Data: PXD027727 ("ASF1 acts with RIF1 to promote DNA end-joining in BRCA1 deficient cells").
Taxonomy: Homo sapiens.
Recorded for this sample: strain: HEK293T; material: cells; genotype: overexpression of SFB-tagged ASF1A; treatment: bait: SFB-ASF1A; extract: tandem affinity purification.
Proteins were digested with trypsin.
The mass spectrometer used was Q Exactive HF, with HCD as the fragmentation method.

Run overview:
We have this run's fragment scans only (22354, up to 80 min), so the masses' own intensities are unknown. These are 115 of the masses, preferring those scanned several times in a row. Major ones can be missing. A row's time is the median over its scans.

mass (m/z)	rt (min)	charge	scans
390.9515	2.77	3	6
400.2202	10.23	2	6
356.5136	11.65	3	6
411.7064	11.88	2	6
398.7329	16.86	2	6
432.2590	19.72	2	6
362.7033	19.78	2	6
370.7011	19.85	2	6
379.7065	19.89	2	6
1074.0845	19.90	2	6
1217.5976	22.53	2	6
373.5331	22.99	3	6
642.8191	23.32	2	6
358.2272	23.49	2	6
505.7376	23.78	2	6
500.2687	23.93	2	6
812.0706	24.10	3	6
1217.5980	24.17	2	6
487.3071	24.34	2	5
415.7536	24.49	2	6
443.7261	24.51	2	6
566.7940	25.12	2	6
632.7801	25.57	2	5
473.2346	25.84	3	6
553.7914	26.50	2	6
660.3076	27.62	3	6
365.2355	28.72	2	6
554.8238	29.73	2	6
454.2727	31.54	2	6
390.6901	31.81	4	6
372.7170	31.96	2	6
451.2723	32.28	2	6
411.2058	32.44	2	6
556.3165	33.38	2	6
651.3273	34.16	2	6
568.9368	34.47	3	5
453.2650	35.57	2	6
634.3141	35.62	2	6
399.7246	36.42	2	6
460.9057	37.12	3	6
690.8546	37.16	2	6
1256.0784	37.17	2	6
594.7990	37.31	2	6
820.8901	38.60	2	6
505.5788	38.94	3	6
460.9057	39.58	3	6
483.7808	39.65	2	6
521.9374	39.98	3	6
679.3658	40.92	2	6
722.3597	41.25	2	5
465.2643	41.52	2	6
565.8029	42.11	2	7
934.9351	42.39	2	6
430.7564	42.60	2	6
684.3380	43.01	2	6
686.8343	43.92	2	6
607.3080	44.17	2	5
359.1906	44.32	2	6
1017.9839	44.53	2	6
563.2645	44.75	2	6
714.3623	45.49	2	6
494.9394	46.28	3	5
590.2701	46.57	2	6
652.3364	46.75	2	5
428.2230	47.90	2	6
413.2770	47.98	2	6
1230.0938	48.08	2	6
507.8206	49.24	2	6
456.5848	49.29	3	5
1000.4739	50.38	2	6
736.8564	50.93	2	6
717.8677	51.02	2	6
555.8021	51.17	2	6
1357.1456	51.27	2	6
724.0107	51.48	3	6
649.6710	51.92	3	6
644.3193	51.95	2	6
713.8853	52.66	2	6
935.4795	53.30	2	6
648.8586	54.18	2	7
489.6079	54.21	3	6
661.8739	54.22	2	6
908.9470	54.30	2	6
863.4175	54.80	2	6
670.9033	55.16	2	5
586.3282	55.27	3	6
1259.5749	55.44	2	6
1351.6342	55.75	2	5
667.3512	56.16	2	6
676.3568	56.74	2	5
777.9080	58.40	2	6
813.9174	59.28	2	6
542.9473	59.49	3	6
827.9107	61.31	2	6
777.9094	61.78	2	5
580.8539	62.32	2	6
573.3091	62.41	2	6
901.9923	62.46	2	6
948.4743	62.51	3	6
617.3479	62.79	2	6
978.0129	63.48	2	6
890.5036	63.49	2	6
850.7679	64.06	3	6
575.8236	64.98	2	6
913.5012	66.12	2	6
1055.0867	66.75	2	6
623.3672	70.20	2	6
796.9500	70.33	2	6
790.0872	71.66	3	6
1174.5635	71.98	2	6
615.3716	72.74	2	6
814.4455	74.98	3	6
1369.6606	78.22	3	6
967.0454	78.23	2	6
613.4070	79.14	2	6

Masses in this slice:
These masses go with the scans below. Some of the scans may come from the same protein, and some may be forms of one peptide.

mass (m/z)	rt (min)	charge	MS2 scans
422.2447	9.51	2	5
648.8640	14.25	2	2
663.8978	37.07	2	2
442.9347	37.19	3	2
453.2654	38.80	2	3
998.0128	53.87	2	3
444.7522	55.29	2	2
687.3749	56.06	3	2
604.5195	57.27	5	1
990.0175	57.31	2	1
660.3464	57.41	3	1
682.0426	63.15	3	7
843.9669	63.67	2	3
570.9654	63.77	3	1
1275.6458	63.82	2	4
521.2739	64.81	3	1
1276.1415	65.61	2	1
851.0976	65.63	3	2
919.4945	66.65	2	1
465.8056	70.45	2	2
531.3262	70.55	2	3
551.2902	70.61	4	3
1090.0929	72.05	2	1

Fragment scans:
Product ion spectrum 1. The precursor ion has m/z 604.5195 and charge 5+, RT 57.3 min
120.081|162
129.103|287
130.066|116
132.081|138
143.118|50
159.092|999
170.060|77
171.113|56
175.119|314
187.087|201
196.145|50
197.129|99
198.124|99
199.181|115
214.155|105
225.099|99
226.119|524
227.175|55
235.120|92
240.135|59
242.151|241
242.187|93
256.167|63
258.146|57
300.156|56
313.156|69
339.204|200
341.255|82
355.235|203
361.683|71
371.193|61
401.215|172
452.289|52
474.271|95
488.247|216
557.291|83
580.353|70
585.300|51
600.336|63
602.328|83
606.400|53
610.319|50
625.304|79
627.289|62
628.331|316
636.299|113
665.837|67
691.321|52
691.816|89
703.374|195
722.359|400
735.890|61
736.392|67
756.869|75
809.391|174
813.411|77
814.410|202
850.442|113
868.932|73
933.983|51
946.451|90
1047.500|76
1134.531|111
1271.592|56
Matches:
  KEGLEAWPQLLQLLQHSTHSPHSPER: 99%
Peak identities: y(1) = 175.119, y(3) = 401.215, y(4) = 488.247, y(5) = 625.304, y(5)²⁺ = 313.156, y(6) = 722.359, y(6)²⁺ = 361.683, y(7) = 809.391, y(8) = 946.451, y(9) = 1047.500, y(10) = 1134.531, y(11) = 1271.592, y(11)²⁺ = 636.299, y(13)²⁺ = 756.869, y(14)²⁺ = 813.411, y(15)³⁺ = 585.300, y(16)²⁺ = 933.983, y(18)³⁺ = 703.374, b(2) = 258.146, b(5) = 557.291, b(6) = 628.331, b(7) = 814.410, y(11)-H2O²⁺ = 627.289, y(12)-H2O²⁺ = 691.321, y(12)-NH3²⁺ = 691.816, y(15)-NH3²⁺ = 868.932, b(2)-H2O = 240.135, b(6)-H2O = 610.319, a(6) = 600.336, internal GL-CO = 143.118, internal GL = 171.113, internal PQ-CO = 198.124, internal LL-CO = 199.181, internal QL-CO = 214.155, internal HS = 225.099, internal PQ = 226.119, internal LL = 227.175, internal PH = 235.120, internal QL = 242.151, internal EGL = 300.156, internal PQL = 339.204, internal QLL = 355.235, internal GLEA = 371.193, internal PQLL = 452.289, Imm-W = 159.092
Another precursor seems to contribute: LKVPPAINQFTQALDR [z=3] - b(2) = 242.187, b(3) = 341.255, y(4) = 474.271, y(5) = 602.328, b(6) = 606.400, y(7) = 850.442

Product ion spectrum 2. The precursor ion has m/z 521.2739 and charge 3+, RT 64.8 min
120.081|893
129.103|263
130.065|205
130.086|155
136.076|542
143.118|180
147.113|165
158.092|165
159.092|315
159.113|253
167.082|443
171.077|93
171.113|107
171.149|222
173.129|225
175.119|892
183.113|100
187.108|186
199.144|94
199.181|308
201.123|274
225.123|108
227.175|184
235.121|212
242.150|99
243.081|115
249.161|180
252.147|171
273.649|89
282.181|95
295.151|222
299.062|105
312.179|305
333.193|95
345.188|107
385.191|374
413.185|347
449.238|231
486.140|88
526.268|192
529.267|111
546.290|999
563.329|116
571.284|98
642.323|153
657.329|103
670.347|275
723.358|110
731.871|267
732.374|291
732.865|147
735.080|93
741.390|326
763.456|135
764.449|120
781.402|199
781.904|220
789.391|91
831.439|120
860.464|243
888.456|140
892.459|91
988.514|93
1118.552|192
Matches:
  VTSRPEAFQPHHR: 99%
Peak identities: y(1) = 175.119, y(2) = 312.179, y(3) = 449.238, y(3)²⁺ = 225.123, y(4) = 546.290, y(4)²⁺ = 273.649, y(7) = 892.459, y(9) = 1118.552, y(12)²⁺ = 731.871, b(2) = 201.123, b(6) = 670.347, b(7) = 741.390, b(8) = 888.456, y(1)-NH3 = 158.092, y(2)-NH3 = 295.151, y(4)-NH3 = 529.267, y(5)-NH3 = 657.329, y(12)-NH3²⁺ = 723.358, b(2)-H2O = 183.113, a(2) = 173.129, a(8) = 860.464, precursor²⁺ = 781.402, internal PH = 235.121, internal TSR = 345.188, Imm-F = 120.081, y(12)²⁺+i = 732.374, precursor²⁺+i = 781.904

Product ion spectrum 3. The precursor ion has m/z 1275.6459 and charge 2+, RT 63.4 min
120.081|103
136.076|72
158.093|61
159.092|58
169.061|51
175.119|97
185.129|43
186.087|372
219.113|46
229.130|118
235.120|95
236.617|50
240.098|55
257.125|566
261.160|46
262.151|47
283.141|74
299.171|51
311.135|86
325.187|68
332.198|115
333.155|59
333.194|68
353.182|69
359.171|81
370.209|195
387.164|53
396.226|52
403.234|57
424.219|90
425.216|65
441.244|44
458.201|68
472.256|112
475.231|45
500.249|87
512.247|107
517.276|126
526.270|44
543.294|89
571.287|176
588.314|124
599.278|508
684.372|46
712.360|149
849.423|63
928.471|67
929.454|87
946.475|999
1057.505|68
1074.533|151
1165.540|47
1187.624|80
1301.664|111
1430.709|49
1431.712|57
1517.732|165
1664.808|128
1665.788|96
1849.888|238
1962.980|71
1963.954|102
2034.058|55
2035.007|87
Matches:
  NAALFALGQFSENLQPHISSYSR: 99%
Peak identities: y(1) = 175.119, y(2) = 262.151, y(3) = 425.216, y(4) = 512.247, y(5) = 599.278, y(6) = 712.360, y(7) = 849.423, y(8) = 946.475, y(9) = 1074.533, y(10) = 1187.624, y(11) = 1301.664, y(12) = 1430.709, y(13) = 1517.732, y(14) = 1664.808, y(16) = 1849.888, y(17) = 1962.980, b(2) = 186.087, b(3) = 257.125, b(4) = 370.209, b(5) = 517.276, b(6) = 588.314, y(8)-H2O = 928.471, y(8)-NH3 = 929.454, y(9)-NH3 = 1057.505, b(2)-NH3 = 169.061, b(3)-NH3 = 240.098, b(4)-NH3 = 353.182, b(5)-NH3 = 500.249, b(6)-NH3 = 571.287, b(7)-NH3 = 684.372, a(2) = 158.093, a(3) = 229.130, internal AL = 185.129, internal FA = 219.113, internal PH = 235.120, internal LF = 261.160, internal LGQ = 299.171, internal ALF = 332.198, internal GQF = 333.155, internal AALF = 403.234, Imm-F = 120.081, Imm-Y = 136.076, y(12)+i = 1431.712

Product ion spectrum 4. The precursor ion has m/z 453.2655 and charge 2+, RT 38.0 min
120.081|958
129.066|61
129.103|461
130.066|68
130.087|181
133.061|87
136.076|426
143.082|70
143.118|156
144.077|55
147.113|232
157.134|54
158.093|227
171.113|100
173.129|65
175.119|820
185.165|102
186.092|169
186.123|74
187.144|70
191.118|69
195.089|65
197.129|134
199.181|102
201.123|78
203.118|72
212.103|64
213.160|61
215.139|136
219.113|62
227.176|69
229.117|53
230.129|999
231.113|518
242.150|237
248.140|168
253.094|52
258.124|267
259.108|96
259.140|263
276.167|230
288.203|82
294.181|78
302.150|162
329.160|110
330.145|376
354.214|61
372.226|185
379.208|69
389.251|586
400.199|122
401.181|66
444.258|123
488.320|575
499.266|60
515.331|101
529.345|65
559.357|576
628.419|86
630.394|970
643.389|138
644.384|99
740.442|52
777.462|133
Matches:
  QFAAVLTR: 99%
Peak identities: y(1) = 175.119, y(2) = 276.167, y(3) = 389.251, y(4) = 488.320, y(5) = 559.357, y(6) = 630.394, y(7) = 777.462, y(1)-NH3 = 158.093, y(2)-NH3 = 259.140, y(3)-NH3 = 372.226, b(2)-H2O = 258.124, b(2)-NH3 = 259.108, b(3)-H2O = 329.160, b(3)-NH3 = 330.145, b(4)-H2O = 400.199, b(4)-NH3 = 401.181, b(5)-H2O = 499.266, a(2) = 248.140, precursor-H2O²⁺ = 444.258, internal AA = 143.082, internal AV-CO = 143.118, internal AV = 171.113, internal VL-CO = 185.165, internal LT-CO = 187.144, internal FA-CO = 191.118, internal LT-H2O = 197.129, internal VL = 213.160, internal LT = 215.139, internal FA = 219.113, internal AAV = 242.150, Imm-F = 120.081

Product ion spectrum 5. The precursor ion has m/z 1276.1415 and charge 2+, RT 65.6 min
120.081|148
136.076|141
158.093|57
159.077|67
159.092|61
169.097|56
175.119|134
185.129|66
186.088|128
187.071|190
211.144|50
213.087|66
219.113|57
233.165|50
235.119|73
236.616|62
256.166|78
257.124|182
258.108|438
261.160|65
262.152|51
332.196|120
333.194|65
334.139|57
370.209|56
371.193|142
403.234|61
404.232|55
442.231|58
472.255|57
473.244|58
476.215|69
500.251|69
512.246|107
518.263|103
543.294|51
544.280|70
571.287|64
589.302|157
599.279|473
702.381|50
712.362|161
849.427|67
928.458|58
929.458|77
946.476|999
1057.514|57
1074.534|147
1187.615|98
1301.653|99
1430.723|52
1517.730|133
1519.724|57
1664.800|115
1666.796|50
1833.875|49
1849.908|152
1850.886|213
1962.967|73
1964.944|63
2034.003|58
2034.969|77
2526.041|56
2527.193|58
Compared with scan 3, this peptide measures about 0.99 Da heavier. The peaks in common include scan 3's y(9), y(10), y(11), y(12), y(13), y(14), y(16) and y(17). Shifted by that mass: scan 3's b(3) to 258.108, b(4) to 371.193, b(5) to 518.263, b(6) to 589.302.
Matches:
  N(deam)AALFALGQFSENLQPHISSYSR: 95%
Peak identities: y(1) = 175.119, y(2) = 262.152, y(4) = 512.246, y(5) = 599.279, y(6) = 712.362, y(7) = 849.427, y(8) = 946.476, y(9) = 1074.534, y(10) = 1187.615, y(11) = 1301.653, y(12) = 1430.723, y(13) = 1517.730, y(14) = 1664.800, y(16) = 1849.908, y(17) = 1962.967, y(18) = 2034.003, b(2) = 187.071, b(3) = 258.108, b(4) = 371.193, b(5) = 518.263, b(6) = 589.302, b(7) = 702.381, y(1)-NH3 = 158.093, y(8)-H2O = 928.458, y(8)-NH3 = 929.458, y(9)-NH3 = 1057.514, b(5)-H2O = 500.251, b(6)-H2O = 571.287, a(2) = 159.077, internal AL = 185.129, internal GQ = 186.088, internal FA = 219.113, internal LF-CO = 233.165, internal PH = 235.119, internal AAL = 256.166, internal LF = 261.160, internal ALF = 332.196, internal ALGQ = 370.209, internal AALF = 403.234, Imm-F = 120.081, Imm-Y = 136.076

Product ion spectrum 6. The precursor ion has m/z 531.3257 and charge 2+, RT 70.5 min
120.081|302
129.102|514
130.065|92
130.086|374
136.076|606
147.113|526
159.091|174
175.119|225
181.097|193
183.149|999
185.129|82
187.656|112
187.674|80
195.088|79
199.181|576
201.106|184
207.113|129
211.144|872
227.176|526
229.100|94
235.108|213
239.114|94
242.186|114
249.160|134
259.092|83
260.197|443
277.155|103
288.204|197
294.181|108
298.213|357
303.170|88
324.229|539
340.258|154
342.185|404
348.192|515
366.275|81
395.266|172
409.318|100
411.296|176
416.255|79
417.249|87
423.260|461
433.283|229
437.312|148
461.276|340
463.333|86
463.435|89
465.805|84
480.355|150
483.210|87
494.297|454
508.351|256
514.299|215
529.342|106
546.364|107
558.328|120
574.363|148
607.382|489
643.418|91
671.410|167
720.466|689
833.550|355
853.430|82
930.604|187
Matches:
  MPLLLAYLK: 99%
Peak identities: y(1) = 147.113, y(2) = 260.197, y(3) = 423.260, y(4) = 494.297, y(5) = 607.382, y(6) = 720.466, y(7) = 833.550, y(8) = 930.604, y(8)²⁺ = 465.805, b(2) = 229.100, b(3) = 342.185, y(1)-H2O = 129.102, y(1)-NH3 = 130.086, y(2)-H2O = 242.186, a(2) = 201.106, internal LLA = 298.213, internal PLL = 324.229, internal LLL = 340.258, internal LAY = 348.192, internal LLLA = 411.296, internal PLLL = 437.312, internal LLAY = 461.276, internal PLLLA = 508.351, internal PLLLAY = 671.410, Imm-Y = 136.076

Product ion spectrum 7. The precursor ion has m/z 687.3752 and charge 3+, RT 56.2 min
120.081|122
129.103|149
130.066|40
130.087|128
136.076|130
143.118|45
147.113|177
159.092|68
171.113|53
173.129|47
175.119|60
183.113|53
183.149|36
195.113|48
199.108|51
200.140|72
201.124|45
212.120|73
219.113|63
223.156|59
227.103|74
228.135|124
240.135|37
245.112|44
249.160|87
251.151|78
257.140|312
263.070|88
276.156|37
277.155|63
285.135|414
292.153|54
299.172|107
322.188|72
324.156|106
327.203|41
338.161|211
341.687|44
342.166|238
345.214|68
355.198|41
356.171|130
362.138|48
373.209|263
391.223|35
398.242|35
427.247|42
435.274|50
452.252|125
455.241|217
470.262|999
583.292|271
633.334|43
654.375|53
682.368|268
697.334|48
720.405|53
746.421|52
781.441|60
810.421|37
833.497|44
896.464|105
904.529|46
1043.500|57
Matches:
  HFAVQVVDM(ox)LALHLPPEK: 99%
Peak identities: y(1) = 147.113, y(2) = 276.156, y(3) = 373.209, y(4) = 470.262, y(6) = 720.405, y(7) = 833.497, y(8) = 904.529, b(2) = 285.135, b(3) = 356.171, b(4) = 455.241, b(5)²⁺ = 292.153, b(6) = 682.368, b(6)²⁺ = 341.687, b(7) = 781.441, b(7)²⁺ = 391.223, b(8) = 896.464, b(9) = 1043.500, y(1)-H2O = 129.103, y(1)-NH3 = 130.087, y(3)-H2O = 355.198, y(4)-H2O = 452.252, b(3)-H2O = 338.161, a(2) = 257.140, a(4) = 427.247, a(6) = 654.375, internal AV-CO = 143.118, internal AV = 171.113, internal PP = 195.113, internal PE-CO = 199.108, internal VQ-CO = 200.140, internal FA = 219.113, internal LH-CO = 223.156, internal PE = 227.103, internal VQ = 228.135, internal LH = 251.151, internal DM(ox) = 263.070, internal AVQ = 299.172, internal ALH = 322.188, internal PPE = 324.156, internal VQV = 327.203, internal VDM(ox) = 362.138, internal AVQV = 398.242, internal LALH = 435.274, Imm-F = 120.081

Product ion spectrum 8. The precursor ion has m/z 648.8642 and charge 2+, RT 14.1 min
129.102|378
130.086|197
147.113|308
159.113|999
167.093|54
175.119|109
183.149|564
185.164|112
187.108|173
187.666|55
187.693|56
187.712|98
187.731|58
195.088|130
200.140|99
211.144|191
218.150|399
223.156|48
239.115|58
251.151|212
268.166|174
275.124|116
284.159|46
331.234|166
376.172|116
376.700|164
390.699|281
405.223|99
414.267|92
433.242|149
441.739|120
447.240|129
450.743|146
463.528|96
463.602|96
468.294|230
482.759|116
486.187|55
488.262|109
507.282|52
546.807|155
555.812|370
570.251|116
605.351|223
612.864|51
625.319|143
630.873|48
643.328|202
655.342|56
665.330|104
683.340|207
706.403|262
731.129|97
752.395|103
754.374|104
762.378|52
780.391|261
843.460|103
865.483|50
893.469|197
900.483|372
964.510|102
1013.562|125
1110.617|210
Matches:
  SVPLGHTHHLAK: 99%
Peak identities: y(1) = 147.113, y(2) = 218.150, y(3) = 331.234, y(4) = 468.294, y(5) = 605.351, y(6) = 706.403, y(7) = 843.460, y(8) = 900.483, y(8)²⁺ = 450.743, y(9) = 1013.562, y(9)²⁺ = 507.282, y(10) = 1110.617, y(10)²⁺ = 555.812, b(2) = 187.108, b(3) = 284.159, y(1)-H2O = 129.102, y(1)-NH3 = 130.086, y(2)-H2O = 200.140, y(8)-H2O²⁺ = 441.739, y(10)-H2O²⁺ = 546.807, a(2) = 159.113, internal GH-CO = 167.093, internal PL-CO = 183.149, internal GH = 195.088, internal PL = 211.144, internal HL-CO = 223.156, internal HT = 239.115, internal HL = 251.151, internal PLG = 268.166, internal HH = 275.124, internal HTH = 376.172, internal PLGH = 405.223, internal PLGHTH = 643.328

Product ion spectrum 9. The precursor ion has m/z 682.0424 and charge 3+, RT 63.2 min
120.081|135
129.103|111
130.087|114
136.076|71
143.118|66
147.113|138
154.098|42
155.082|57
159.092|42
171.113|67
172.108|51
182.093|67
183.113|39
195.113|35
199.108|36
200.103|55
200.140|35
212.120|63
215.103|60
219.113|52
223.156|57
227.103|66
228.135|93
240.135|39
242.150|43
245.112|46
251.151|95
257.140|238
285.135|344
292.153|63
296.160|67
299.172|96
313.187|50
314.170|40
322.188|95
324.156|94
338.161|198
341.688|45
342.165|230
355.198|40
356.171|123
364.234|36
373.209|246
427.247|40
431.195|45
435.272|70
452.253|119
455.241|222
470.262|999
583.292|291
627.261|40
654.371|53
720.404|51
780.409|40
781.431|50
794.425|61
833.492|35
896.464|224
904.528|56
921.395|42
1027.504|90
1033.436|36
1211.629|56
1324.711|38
Compared with scan 7, the neutral mass is about 16.00 Da lighter. The peaks in common include scan 7's b(7), b(8), y(1), y(3), y(4), y(6), y(7) and y(8). Shifted by that mass: scan 7's b(9) to 1027.504.
Matches:
  HFAVQVVDMLALHLPPEK: 99%
Peak identities: y(1) = 147.113, y(3) = 373.209, y(4) = 470.262, y(6) = 720.404, y(7) = 833.492, y(8) = 904.528, b(2) = 285.135, b(3) = 356.171, b(4) = 455.241, b(5)²⁺ = 292.153, b(6)²⁺ = 341.688, b(7) = 781.431, b(8) = 896.464, b(9) = 1027.504, b(11) = 1211.629, b(12) = 1324.711, y(1)-H2O = 129.103, y(1)-NH3 = 130.087, y(3)-H2O = 355.198, y(4)-H2O = 452.253, b(3)-H2O = 338.161, a(2) = 257.140, a(4) = 427.247, internal AV-CO = 143.118, internal AV = 171.113, internal PP = 195.113, internal PE-CO = 199.108, internal VQ-CO = 200.140, internal VD = 215.103, internal FA = 219.113, internal LH-CO = 223.156, internal PE = 227.103, internal VQ = 228.135, internal LH = 251.151, internal AVQ = 299.172, internal VVD = 314.170, internal ALH = 322.188, internal PPE = 324.156, internal LHL = 364.234, internal DMLA = 431.195, internal LALH = 435.272, Imm-F = 120.081

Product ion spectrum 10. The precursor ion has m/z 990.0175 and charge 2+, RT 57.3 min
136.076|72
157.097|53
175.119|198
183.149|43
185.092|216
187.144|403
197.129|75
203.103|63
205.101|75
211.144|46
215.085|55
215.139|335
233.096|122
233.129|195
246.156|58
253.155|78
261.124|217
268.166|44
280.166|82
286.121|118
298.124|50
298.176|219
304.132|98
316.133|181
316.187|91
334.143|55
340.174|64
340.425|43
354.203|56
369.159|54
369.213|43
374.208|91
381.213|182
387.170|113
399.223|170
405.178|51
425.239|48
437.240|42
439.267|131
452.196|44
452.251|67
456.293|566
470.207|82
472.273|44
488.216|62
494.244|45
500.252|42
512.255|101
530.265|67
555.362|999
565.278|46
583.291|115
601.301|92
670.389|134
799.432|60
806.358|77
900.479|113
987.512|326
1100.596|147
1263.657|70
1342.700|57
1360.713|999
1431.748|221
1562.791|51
Matches:
  TLTTMAPYLSTEDVPLAR: 99%
Peak identities: y(1) = 175.119, y(2) = 246.156, y(4) = 456.293, y(5) = 555.362, y(6) = 670.389, y(7) = 799.432, y(8) = 900.479, y(9) = 987.512, y(10) = 1100.596, y(11) = 1263.657, y(12) = 1360.713, y(13) = 1431.748, y(14) = 1562.791, b(2) = 215.139, b(3) = 316.187, y(4)-NH3 = 439.267, y(12)-H2O = 1342.700, b(2)-H2O = 197.129, b(3)-H2O = 298.176, b(4)-H2O = 399.223, b(5)-H2O = 530.265, b(6)-H2O = 601.301, a(2) = 187.144, internal PL-CO = 183.149, internal TT-H2O = 185.092, internal TT = 203.103, internal TM-CO = 205.101, internal PL = 211.144, internal TM-H2O = 215.085, internal TM = 233.096, internal PY-CO = 233.129, internal PY = 261.124, internal TMA-H2O = 286.121, internal TMA = 304.132, internal TTM-H2O = 316.133, internal TTM = 334.143, internal PYL = 374.208, internal TTMA = 405.178, internal DVPL = 425.239, Imm-Y = 136.076

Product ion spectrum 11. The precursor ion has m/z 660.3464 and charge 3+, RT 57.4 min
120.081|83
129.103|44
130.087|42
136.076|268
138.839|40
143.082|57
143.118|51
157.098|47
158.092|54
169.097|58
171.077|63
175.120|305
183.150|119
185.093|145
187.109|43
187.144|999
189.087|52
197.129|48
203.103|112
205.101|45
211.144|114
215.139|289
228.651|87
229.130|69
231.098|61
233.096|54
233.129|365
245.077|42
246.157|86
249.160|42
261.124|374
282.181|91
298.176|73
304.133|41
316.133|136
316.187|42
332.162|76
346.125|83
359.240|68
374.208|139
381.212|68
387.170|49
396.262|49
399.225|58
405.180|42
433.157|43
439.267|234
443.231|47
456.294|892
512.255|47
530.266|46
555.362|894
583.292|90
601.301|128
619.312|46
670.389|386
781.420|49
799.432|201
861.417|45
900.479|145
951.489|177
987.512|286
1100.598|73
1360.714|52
Same neutral mass as scan 10, in a different charge state and at about the same time. Shared peaks include that scan's y(4), y(5), y(6), y(7), y(8), y(9), y(10) and y(12).
Matches:
  TLTTMAPYLSTEDVPLAR: 99%
Peak identities: y(1) = 175.120, y(2) = 246.157, y(3) = 359.240, y(4) = 456.294, y(4)²⁺ = 228.651, y(5) = 555.362, y(6) = 670.389, y(7) = 799.432, y(8) = 900.479, y(9) = 987.512, y(10) = 1100.598, y(12) = 1360.714, b(2) = 215.139, b(3) = 316.187, b(6) = 619.312, y(1)-NH3 = 158.092, y(2)-NH3 = 229.130, y(4)-NH3 = 439.267, y(7)-H2O = 781.420, b(2)-H2O = 197.129, b(3)-H2O = 298.176, b(4)-H2O = 399.225, b(5)-H2O = 530.266, b(6)-H2O = 601.301, b(8)-H2O = 861.417, a(2) = 187.144, internal AP = 169.097, internal ST-H2O = 171.077, internal PL-CO = 183.150, internal TT-H2O = 185.093, internal ST = 189.087, internal TT = 203.103, internal TM-CO = 205.101, internal PL = 211.144, internal TE = 231.098, internal TM = 233.096, internal PY-CO = 233.129, internal ED = 245.077, internal PY = 261.124, internal PLA = 282.181, internal TMA = 304.133, internal APY = 332.162, internal TED = 346.125, internal PYL = 374.208, internal TTMA = 405.180, internal STED = 433.157, Imm-Y = 136.076

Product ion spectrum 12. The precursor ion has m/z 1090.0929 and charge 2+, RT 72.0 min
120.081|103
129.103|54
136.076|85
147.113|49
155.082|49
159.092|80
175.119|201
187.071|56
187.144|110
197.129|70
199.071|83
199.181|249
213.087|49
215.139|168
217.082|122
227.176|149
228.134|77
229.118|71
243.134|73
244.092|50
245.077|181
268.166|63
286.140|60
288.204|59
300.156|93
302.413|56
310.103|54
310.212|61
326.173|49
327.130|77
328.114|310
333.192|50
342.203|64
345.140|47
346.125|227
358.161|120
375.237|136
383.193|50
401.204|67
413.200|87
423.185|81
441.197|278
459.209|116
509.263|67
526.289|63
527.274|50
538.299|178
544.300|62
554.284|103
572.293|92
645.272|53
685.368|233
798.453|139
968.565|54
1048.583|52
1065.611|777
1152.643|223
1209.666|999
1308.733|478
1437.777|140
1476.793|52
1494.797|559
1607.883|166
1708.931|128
Matches:
  LLN(deam)ETLGEVGSPGLLFYSLR: 99%
Peak identities: y(1) = 175.119, y(2) = 288.204, y(3) = 375.237, y(4) = 538.299, y(6) = 798.453, y(8) = 968.565, y(9) = 1065.611, y(10) = 1152.643, y(11) = 1209.666, y(12) = 1308.733, y(13) = 1437.777, y(15) = 1607.883, y(16) = 1708.931, b(2) = 227.176, b(3) = 342.203, b(5) = 572.293, b(15) = 1494.797, y(9)-NH3 = 1048.583, b(5)-H2O = 554.284, b(15)-H2O = 1476.793, a(2) = 199.181, a(5) = 544.300, internal PG = 155.082, internal GE = 187.071, internal TL-CO = 187.144, internal TL-H2O = 197.129, internal TL = 215.139, internal N(deam)E-CO = 217.082, internal LN(deam) = 229.118, internal N(deam)E = 245.077, internal PGL = 268.166, internal GEV = 286.140, internal LGE = 300.156, internal N(deam)ET-H2O = 328.114, internal N(deam)ET = 346.125, internal LN(deam)E = 358.161, internal ETLG = 401.204, internal LN(deam)ET = 459.209, Imm-F = 120.081, Imm-Y = 136.076

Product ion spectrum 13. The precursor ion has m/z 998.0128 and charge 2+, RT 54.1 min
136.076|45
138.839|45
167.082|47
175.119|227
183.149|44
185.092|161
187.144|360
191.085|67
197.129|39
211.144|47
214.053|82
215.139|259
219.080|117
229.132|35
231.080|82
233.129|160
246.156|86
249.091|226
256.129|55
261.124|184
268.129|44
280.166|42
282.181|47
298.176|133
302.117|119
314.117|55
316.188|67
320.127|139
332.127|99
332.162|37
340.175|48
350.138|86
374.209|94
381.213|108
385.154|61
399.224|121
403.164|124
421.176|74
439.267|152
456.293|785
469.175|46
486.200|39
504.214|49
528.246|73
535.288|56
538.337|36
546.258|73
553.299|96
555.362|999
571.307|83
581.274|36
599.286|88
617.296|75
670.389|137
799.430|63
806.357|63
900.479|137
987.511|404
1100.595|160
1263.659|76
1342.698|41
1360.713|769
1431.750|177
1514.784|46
Against scan 10, this peptide measures about 15.99 Da heavier. Recurring here: scan 10's y(6), y(7), y(8), y(9), y(10), y(11), y(12) and y(13).
Matches:
  TLTTM(ox)APYLSTEDVPLAR: 99%
Peak identities: y(1) = 175.119, y(2) = 246.156, y(4) = 456.293, y(5) = 555.362, y(6) = 670.389, y(7) = 799.430, y(8) = 900.479, y(9) = 987.511, y(10) = 1100.595, y(11) = 1263.659, y(12) = 1360.713, y(13) = 1431.750, b(2) = 215.139, b(3) = 316.188, y(2)-NH3 = 229.132, y(4)-NH3 = 439.267, y(5)-NH3 = 538.337, y(12)-H2O = 1342.698, y(14)-CH4SO = 1514.784, b(2)-H2O = 197.129, b(3)-H2O = 298.176, b(4)-H2O = 399.224, b(5)-H2O = 546.258, b(6)-CH4SO = 571.307, b(6)-H2O = 617.296, a(2) = 187.144, internal PL-CO = 183.149, internal M(ox)A-CO = 191.085, internal PL = 211.144, internal M(ox)A = 219.080, internal TM(ox)-H2O = 231.080, internal PY-CO = 233.129, internal TM(ox) = 249.091, internal PY = 261.124, internal PLA = 282.181, internal TM(ox)A-H2O = 302.117, internal TM(ox)A = 320.127, internal TTM(ox)-H2O = 332.127, internal APY = 332.162, internal TTM(ox) = 350.138, internal PYL = 374.209, internal TTM(ox)A = 421.176, Imm-Y = 136.076

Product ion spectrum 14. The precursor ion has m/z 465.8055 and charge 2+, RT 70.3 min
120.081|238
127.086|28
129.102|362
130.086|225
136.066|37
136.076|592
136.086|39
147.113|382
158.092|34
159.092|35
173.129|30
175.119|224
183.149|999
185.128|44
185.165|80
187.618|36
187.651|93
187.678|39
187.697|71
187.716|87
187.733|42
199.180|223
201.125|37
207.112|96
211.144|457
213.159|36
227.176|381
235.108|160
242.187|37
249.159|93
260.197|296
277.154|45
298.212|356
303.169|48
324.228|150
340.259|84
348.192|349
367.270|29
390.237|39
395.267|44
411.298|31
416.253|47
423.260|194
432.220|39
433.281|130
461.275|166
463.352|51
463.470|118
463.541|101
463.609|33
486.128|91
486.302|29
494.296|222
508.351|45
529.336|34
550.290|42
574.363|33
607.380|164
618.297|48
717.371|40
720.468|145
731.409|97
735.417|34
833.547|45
Against scan 6, the neutral mass is about 131.04 Da lighter. Shared peaks include that scan's y(1), y(2), y(3), y(4), y(5), y(6) and y(7). Moved by the same mass: scan 6's b(3) to 211.144 (b(2) here).
Matches:
  PLLLAYLK: 99%
Peak identities: y(1) = 147.113, y(2) = 260.197, y(3) = 423.260, y(4) = 494.296, y(5) = 607.380, y(6) = 720.468, y(7) = 833.547, b(2) = 211.144, b(3) = 324.228, b(5) = 508.351, y(1)-H2O = 129.102, y(1)-NH3 = 130.086, y(2)-H2O = 242.187, a(2) = 183.149, internal LA = 185.128, internal LL-CO = 199.180, internal AY-CO = 207.112, internal LL = 227.176, internal AY = 235.108, internal YL-CO = 249.159, internal YL = 277.154, internal LLA = 298.212, internal LLL = 340.259, internal LAY = 348.192, internal LLLA = 411.298, internal LLAY = 461.275, Imm-Y = 136.076

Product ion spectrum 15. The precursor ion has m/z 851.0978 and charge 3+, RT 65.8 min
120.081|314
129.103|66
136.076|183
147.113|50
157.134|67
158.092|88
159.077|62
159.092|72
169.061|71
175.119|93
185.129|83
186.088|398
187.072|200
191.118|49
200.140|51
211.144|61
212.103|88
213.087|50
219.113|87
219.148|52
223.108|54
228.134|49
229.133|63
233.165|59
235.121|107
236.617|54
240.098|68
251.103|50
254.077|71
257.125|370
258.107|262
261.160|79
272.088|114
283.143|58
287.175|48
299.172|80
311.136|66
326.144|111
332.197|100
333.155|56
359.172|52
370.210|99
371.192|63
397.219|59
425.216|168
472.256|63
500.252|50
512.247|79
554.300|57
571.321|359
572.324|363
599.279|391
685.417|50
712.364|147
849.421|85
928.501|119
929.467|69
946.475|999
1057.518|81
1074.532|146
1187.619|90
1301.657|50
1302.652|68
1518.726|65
Matches:
  NAALFALGQFSENLQPHISSYSR with an M+1 precursor: 60%
  NAALFALGQFSEN(deam)LQPHISSYSR: 25%
  something else: 15%
Peak identities (best match): y(1) = 175.119, y(3) = 425.216, y(4) = 512.247, y(5) = 599.279, y(6) = 712.364, y(7) = 849.421, y(8) = 946.475, y(9) = 1074.532, y(10) = 1187.619, y(11) = 1301.657, b(2) = 186.088, b(3) = 257.125, b(4) = 370.210, b(2)-NH3 = 169.061, b(3)-NH3 = 240.098, b(5)-NH3 = 500.252, a(2) = 158.092, a(3) = 229.133, internal AL-CO = 157.134, internal AL = 185.129, internal FA-CO = 191.118, internal NL-CO = 200.140, internal FA = 219.113, internal SY-CO = 223.108, internal NL = 228.134, internal LF-CO = 233.165, internal PH = 235.121, internal SY = 251.103, internal LF = 261.160, internal LGQ = 299.172, internal ALF = 332.197, internal GQF = 333.155, Imm-F = 120.081, Imm-Y = 136.076, y(11)+i = 1302.652

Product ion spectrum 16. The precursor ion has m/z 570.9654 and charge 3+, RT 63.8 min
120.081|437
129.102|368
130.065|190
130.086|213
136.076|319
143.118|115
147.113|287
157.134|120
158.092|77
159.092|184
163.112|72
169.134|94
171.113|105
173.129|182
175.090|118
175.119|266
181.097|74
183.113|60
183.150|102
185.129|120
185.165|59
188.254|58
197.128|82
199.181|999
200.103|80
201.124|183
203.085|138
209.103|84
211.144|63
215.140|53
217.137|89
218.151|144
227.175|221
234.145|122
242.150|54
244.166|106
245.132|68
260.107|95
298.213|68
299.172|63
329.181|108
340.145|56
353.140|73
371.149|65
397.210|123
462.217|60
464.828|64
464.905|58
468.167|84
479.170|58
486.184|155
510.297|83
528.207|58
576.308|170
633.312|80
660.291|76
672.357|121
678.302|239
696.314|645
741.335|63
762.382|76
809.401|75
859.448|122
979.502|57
Matches:
  LIMAMQTLIPIDEAK with an aluminium ion in place of three protons (+23.958 Da) (unlocalised): 90%
Peak identities: y(1) = 147.113, y(2) = 218.151, y(3) = 371.149, y(4) = 486.184, y(6) = 696.314, y(7) = 809.401, y(10)²⁺ = 576.308, b(2) = 227.175, y(1)-H2O = 129.102, y(1)-NH3 = 130.086, y(2)-NH3 = 201.124, y(3)-H2O = 353.140, y(4)-H2O = 468.167, y(6)-H2O = 678.302, y(6)-NH3²⁺ = 340.145, y(11)-NH3²⁺ = 633.312, a(2) = 199.181, internal MA-CO = 175.090, internal IP-CO = 183.150, internal TL-H2O = 197.128, internal MA = 203.085, internal IP = 211.144, internal TL = 215.140, internal IM-CO = 217.137, internal IM = 245.132, internal MQ = 260.107, internal PIDE(al) = 479.170

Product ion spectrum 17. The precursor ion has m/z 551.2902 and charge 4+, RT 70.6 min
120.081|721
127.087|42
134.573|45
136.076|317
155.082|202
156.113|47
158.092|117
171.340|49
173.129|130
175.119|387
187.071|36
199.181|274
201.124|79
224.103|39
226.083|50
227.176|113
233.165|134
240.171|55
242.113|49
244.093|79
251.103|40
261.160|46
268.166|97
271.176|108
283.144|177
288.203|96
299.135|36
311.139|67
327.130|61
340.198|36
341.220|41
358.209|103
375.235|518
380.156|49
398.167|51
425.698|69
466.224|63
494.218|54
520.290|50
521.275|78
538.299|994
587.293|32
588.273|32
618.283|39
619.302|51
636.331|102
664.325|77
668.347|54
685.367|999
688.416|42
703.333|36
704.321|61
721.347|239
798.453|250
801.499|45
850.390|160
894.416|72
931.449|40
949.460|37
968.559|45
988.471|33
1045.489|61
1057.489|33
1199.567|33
Relative to scan 12, this peptide measures about 22.96 Da heavier. Recurring here: that scan's b(2), y(1), y(2), y(3), y(4), y(6) and y(8).
Matches:
  LLNETLGEVGSPGLLFYSLR, carrying an aluminium ion in place of three protons (+23.958 Da) at an undetermined site: 90%
Peak identities: y(1) = 175.119, y(2) = 288.203, y(3) = 375.235, y(4) = 538.299, y(5) = 685.367, y(6) = 798.453, y(8) = 968.559, b(2) = 227.176, b(3) = 341.220, b(4) = 494.218, b(8) = 894.416, y(1)-NH3 = 158.092, y(2)-NH3 = 271.176, y(3)-NH3 = 358.209, y(4)-H2O = 520.290, y(4)-NH3 = 521.275, y(5)-NH3 = 668.347, a(2) = 199.181, a(4) = 466.224, internal PG-CO = 127.087, internal PG = 155.082, internal SL-CO = 173.129, internal GE = 187.071, internal SL = 201.124, internal GSP-H2O = 224.103, internal LF-CO = 233.165, internal GSP = 242.113, internal YS = 251.103, internal LF = 261.160, internal PGL = 268.166, internal FY-CO = 283.144, internal GSPG = 299.135, internal FY = 311.139, Imm-F = 120.081, Imm-Y = 136.076

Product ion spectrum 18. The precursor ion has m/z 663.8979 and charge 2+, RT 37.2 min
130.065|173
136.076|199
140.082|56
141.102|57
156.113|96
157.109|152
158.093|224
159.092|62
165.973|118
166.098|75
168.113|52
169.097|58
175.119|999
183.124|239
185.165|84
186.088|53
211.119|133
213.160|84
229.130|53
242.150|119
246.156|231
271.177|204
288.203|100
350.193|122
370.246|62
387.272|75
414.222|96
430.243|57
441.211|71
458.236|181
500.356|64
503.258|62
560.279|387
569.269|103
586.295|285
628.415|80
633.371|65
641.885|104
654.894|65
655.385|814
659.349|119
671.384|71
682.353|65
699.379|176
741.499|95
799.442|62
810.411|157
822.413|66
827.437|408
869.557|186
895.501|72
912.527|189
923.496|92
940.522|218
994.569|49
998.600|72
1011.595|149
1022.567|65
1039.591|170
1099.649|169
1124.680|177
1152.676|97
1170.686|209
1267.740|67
Matches:
  RATEQLQIVLR: 99%
Peak identities: y(1) = 175.119, y(2) = 288.203, y(3) = 387.272, y(4) = 500.356, y(5) = 628.415, y(6) = 741.499, y(7) = 869.557, y(8) = 998.600, y(9) = 1099.649, y(10) = 1170.686, b(4) = 458.236, b(5) = 586.295, b(6) = 699.379, b(6)²⁺ = 350.193, b(7) = 827.437, b(7)²⁺ = 414.222, b(8) = 940.522, b(9) = 1039.591, b(10) = 1152.676, y(1)-H2O = 157.109, y(1)-NH3 = 158.093, y(2)-NH3 = 271.177, y(3)-NH3 = 370.246, b(2)-NH3 = 211.119, b(4)-NH3 = 441.211, b(5)-NH3 = 569.269, b(6)-NH3 = 682.353, b(7)-NH3 = 810.411, b(8)-NH3 = 923.496, b(9)-NH3 = 1022.567, a(4) = 430.243, a(6) = 671.384, a(7) = 799.442, a(8) = 912.527, a(9) = 1011.595, a(10) = 1124.680, precursor-H2O²⁺ = 654.894, precursor-NH3²⁺ = 655.385, internal IV-CO = 185.165, internal IV = 213.160, internal QL = 242.150

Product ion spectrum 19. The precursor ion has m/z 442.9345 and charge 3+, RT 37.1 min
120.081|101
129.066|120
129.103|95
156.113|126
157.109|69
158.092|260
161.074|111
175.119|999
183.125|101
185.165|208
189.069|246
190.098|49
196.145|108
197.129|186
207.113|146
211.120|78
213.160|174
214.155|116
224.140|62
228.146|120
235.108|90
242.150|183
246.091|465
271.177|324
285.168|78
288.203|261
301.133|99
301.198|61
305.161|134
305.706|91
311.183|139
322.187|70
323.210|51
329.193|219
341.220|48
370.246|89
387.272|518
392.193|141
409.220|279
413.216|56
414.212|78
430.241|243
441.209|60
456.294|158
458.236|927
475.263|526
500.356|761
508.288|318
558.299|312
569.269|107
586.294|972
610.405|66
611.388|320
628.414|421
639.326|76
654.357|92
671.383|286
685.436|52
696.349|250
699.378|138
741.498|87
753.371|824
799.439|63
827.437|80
The same neutral mass as scan 18, in a different charge state and at about the same time. Shared peaks include scan 18's b(6), b(7), y(1), y(2), y(3), y(4), y(5) and y(6).
Matches:
  RATEQLQIVLR: 99%
Peak identities: y(1) = 175.119, y(2) = 288.203, y(3) = 387.272, y(4) = 500.356, y(5) = 628.414, y(6) = 741.498, b(2) = 228.146, b(3) = 329.193, b(4) = 458.236, b(5) = 586.294, b(6) = 699.378, b(7) = 827.437, y(1)-H2O = 157.109, y(1)-NH3 = 158.092, y(2)-NH3 = 271.177, y(3)-NH3 = 370.246, y(5)-NH3 = 611.388, b(2)-NH3 = 211.120, b(3)-H2O = 311.183, b(4)-NH3 = 441.209, b(5)-NH3 = 569.269, a(3) = 301.198, a(4) = 430.241, a(5) = 558.299, a(6) = 671.383, a(7) = 799.439, internal IV-CO = 185.165, internal IV = 213.160, internal QL-CO = 214.155, internal QL = 242.150, internal QIV = 341.220
Another precursor seems to contribute: MGGMVSFR [z=2] - b(2) = 189.069, b(3) = 246.091, y(2) = 322.187, y(3) = 409.220, y(4) = 508.288, y(5) = 639.326, y(6) = 696.349, y(7) = 753.371

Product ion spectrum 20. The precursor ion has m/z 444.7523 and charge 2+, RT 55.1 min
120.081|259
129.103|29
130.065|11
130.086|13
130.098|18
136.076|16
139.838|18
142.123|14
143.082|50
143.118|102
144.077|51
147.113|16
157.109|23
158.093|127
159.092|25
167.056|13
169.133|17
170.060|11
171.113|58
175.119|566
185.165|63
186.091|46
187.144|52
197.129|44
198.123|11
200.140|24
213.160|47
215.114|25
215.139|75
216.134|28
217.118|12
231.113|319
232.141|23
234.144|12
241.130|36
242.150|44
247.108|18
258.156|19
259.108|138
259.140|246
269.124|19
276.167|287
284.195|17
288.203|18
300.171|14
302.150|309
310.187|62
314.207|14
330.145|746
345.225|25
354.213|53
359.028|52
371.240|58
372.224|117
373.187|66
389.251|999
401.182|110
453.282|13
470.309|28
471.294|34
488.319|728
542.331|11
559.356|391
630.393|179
Compared with scan 4, the neutral mass is about 17.03 Da lighter. Shared peaks include scan 4's y(1), y(2), y(3), y(4), y(5) and y(6).
Matches:
  (pyro)-QFAAVLTR: 99%
Peak identities: y(1) = 175.119, y(2) = 276.167, y(3) = 389.251, y(4) = 488.319, y(5) = 559.356, y(6) = 630.393, b(2) = 259.108, b(3) = 330.145, b(4) = 401.182, y(1)-H2O = 157.109, y(1)-NH3 = 158.093, y(2)-H2O = 258.156, y(2)-NH3 = 259.140, y(3)-H2O = 371.240, y(3)-NH3 = 372.224, y(4)-H2O = 470.309, y(4)-NH3 = 471.294, y(5)-NH3 = 542.331, a(2) = 231.113, a(3) = 302.150, a(4) = 373.187, internal AA = 143.082, internal AV-CO = 143.118, internal AV = 171.113, internal VL-CO = 185.165, internal LT-CO = 187.144, internal LT-H2O = 197.129, internal VL = 213.160, internal LT = 215.139, internal AAV = 242.150, internal AVL = 284.195, internal VLT = 314.207, Imm-F = 120.081

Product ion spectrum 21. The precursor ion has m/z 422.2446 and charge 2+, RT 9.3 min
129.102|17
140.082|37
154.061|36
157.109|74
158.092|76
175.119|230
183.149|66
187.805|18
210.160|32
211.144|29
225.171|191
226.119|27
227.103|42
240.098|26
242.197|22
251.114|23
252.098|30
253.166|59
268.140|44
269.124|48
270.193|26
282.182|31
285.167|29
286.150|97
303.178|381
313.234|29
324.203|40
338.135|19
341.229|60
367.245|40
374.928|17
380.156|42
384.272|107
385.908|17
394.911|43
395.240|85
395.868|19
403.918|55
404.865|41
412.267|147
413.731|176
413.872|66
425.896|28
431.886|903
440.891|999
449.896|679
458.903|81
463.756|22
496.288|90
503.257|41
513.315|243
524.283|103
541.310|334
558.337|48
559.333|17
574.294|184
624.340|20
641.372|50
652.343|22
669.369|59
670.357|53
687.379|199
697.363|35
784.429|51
Matches:
  RLAAEQR: 99%
Peak identities: y(1) = 175.119, y(2) = 303.178, y(4) = 503.257, y(5) = 574.294, y(6) = 687.379, b(2) = 270.193, b(3) = 341.229, b(4) = 412.267, b(5) = 541.310, b(6) = 669.369, y(1)-H2O = 157.109, y(1)-NH3 = 158.092, y(2)-H2O = 285.167, y(2)-NH3 = 286.150, y(6)-NH3 = 670.357, b(2)-NH3 = 253.166, b(3)-NH3 = 324.203, b(4)-NH3 = 395.240, b(5)-NH3 = 524.283, b(6)-NH3 = 652.343, a(2) = 242.197, a(3) = 313.234, a(4) = 384.272, a(5) = 513.315, a(6) = 641.372, precursor-NH3²⁺ = 413.731

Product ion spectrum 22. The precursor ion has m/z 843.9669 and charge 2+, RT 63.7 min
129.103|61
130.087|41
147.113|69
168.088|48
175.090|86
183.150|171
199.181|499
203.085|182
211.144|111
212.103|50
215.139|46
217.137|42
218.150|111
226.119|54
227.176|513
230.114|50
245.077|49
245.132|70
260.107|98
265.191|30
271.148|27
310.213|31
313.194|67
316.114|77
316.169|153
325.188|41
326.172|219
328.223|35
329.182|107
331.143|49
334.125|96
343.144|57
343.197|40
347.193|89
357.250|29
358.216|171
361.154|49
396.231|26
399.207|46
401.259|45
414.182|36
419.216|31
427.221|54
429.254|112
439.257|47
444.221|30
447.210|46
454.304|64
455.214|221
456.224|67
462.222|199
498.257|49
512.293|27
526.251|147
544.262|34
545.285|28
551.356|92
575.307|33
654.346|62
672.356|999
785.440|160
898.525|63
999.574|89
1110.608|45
Compared with scan 16, this peptide measures about 23.96 Da lighter. The peaks in common include that scan's b(2), y(1) and y(2). Shifted by that mass: that scan's y(3) to 347.193, y(4) to 462.222, y(6) to 672.356, y(7) to 785.440.
Matches:
  LIMAMQTLIPIDEAK: 99%
Peak identities: y(1) = 147.113, y(2) = 218.150, y(3) = 347.193, y(4) = 462.222, y(5) = 575.307, y(6) = 672.356, y(7) = 785.440, y(8) = 898.525, y(9) = 999.574, b(2) = 227.176, b(3) = 358.216, b(4) = 429.254, y(1)-H2O = 129.103, y(1)-NH3 = 130.087, y(3)-H2O = 329.182, y(6)-H2O = 654.346, y(10)-NH3 = 1110.608, a(2) = 199.181, a(4) = 401.259, internal MA-CO = 175.090, internal IP-CO = 183.150, internal MA = 203.085, internal IP = 211.144, internal QT-H2O = 212.103, internal TL = 215.139, internal IM-CO = 217.137, internal QT = 230.114, internal DE = 245.077, internal IM = 245.132, internal MQ = 260.107, internal TLI-H2O = 310.213, internal DEA = 316.114, internal IMA = 316.169, internal QTL-H2O = 325.188, internal PID = 326.172, internal TLI = 328.223, internal AMQ = 331.143, internal MAM = 334.125, internal MQT-H2O = 343.144, internal QTL = 343.197, internal MQT = 361.154, internal IPID = 439.257, internal IMAM = 447.210, internal PIDE = 455.214, internal PIDEA = 526.251

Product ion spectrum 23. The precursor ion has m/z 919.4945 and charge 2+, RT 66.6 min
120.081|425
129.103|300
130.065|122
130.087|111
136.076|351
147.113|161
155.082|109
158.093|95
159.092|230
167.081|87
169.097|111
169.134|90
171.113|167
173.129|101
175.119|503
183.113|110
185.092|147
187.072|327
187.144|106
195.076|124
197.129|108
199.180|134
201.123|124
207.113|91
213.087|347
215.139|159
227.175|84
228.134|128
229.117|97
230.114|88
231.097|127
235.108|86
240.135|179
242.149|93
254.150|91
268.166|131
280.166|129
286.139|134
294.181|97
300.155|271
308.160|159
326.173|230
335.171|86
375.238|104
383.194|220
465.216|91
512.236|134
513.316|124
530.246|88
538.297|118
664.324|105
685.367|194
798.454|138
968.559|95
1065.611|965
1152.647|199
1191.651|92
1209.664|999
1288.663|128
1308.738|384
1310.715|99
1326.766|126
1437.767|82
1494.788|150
Compared with scan 12, the neutral mass is about 341.20 Da lighter. Shared peaks include that scan's y(4), y(6), y(8), y(9), y(10), y(11), y(12) and y(13). Moved by the same mass: that scan's b(5) to 231.097 (b(2) here).
Matches:
  ETLGEVGSPGLLFYSLR: 99%
Peak identities: y(1) = 175.119, y(3) = 375.238, y(4) = 538.297, y(5) = 685.367, y(6) = 798.454, y(8) = 968.559, y(9) = 1065.611, y(10) = 1152.647, y(11) = 1209.664, y(12) = 1308.738, y(13) = 1437.767, y(14) = 1494.788, b(2) = 231.097, b(5) = 530.246, y(1)-NH3 = 158.093, y(11)-H2O = 1191.651, b(2)-H2O = 213.087, b(3)-H2O = 326.173, b(4)-H2O = 383.194, b(5)-H2O = 512.236, internal PG = 155.082, internal SP-H2O = 167.081, internal LG = 171.113, internal SL-CO = 173.129, internal SL-H2O = 183.113, internal SP = 185.092, internal GE = 187.072, internal TL-CO = 187.144, internal TL-H2O = 197.129, internal LL-CO = 199.180, internal SL = 201.123, internal TL = 215.139, internal LL = 227.175, internal EV = 229.117, internal PGL = 268.166, internal GEV = 286.139, internal LGE = 300.155, Imm-F = 120.081, Imm-Y = 136.076

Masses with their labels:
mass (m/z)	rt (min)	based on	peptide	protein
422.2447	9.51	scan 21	RLAAEQR	IPO4
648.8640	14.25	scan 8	SVPLGHTHHLAK	IPO4
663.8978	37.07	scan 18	RATEQLQIVLR	IPO4
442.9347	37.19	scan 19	RATEQLQIVLR	IPO4
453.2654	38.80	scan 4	QFAAVLTR	IPO4
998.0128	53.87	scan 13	TLTTM(ox)APYLSTEDVPLAR	IPO4
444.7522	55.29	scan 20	(pyro)-QFAAVLTR	IPO4
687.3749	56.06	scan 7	HFAVQVVDM(ox)LALHLPPEK	IPO4
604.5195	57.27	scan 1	KEGLEAWPQLLQLLQHSTHSPHSPER	IPO4
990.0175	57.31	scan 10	TLTTMAPYLSTEDVPLAR	IPO4
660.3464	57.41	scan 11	TLTTMAPYLSTEDVPLAR	IPO4
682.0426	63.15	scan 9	HFAVQVVDMLALHLPPEK	IPO4
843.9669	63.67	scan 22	LIMAMQTLIPIDEAK	IPO4
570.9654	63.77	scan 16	LIMAMQTLIPIDEAK, carrying an aluminium ion in place of three protons (+23.958 Da) at an undetermined site	IPO4
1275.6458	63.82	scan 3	NAALFALGQFSENLQPHISSYSR	IPO4
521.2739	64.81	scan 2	VTSRPEAFQPHHR	IPO4
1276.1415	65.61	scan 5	N(deam)AALFALGQFSENLQPHISSYSR	IPO4
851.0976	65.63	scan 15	NAALFALGQFSENLQPHISSYSR with an M+1 precursor (uncertain)	IPO4
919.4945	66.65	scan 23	ETLGEVGSPGLLFYSLR	IPO4
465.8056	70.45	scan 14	PLLLAYLK	IPO4
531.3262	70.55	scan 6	MPLLLAYLK	IPO4
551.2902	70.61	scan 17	LLNETLGEVGSPGLLFYSLR and an aluminium ion in place of three protons (+23.958 Da), position not fixed by the fragments	IPO4
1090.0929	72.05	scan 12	LLN(deam)ETLGEVGSPGLLFYSLR	IPO4

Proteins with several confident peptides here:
- Scans 1, 2, 3, 4, 5, 6, 7, 8, 9, 10, 11, 12, 13, 14, 15, 16, 17, 18, 19, 20, 21, 22 and 23: 14 peptides of Importin-4 (IPO4, Q8TEX9). These scans cover residues 23-33, 55-62, 71-77, 110-135, 146-158, 163-200, 206-220, 331-348, 412-434 and 437-457 of its 1081 residues.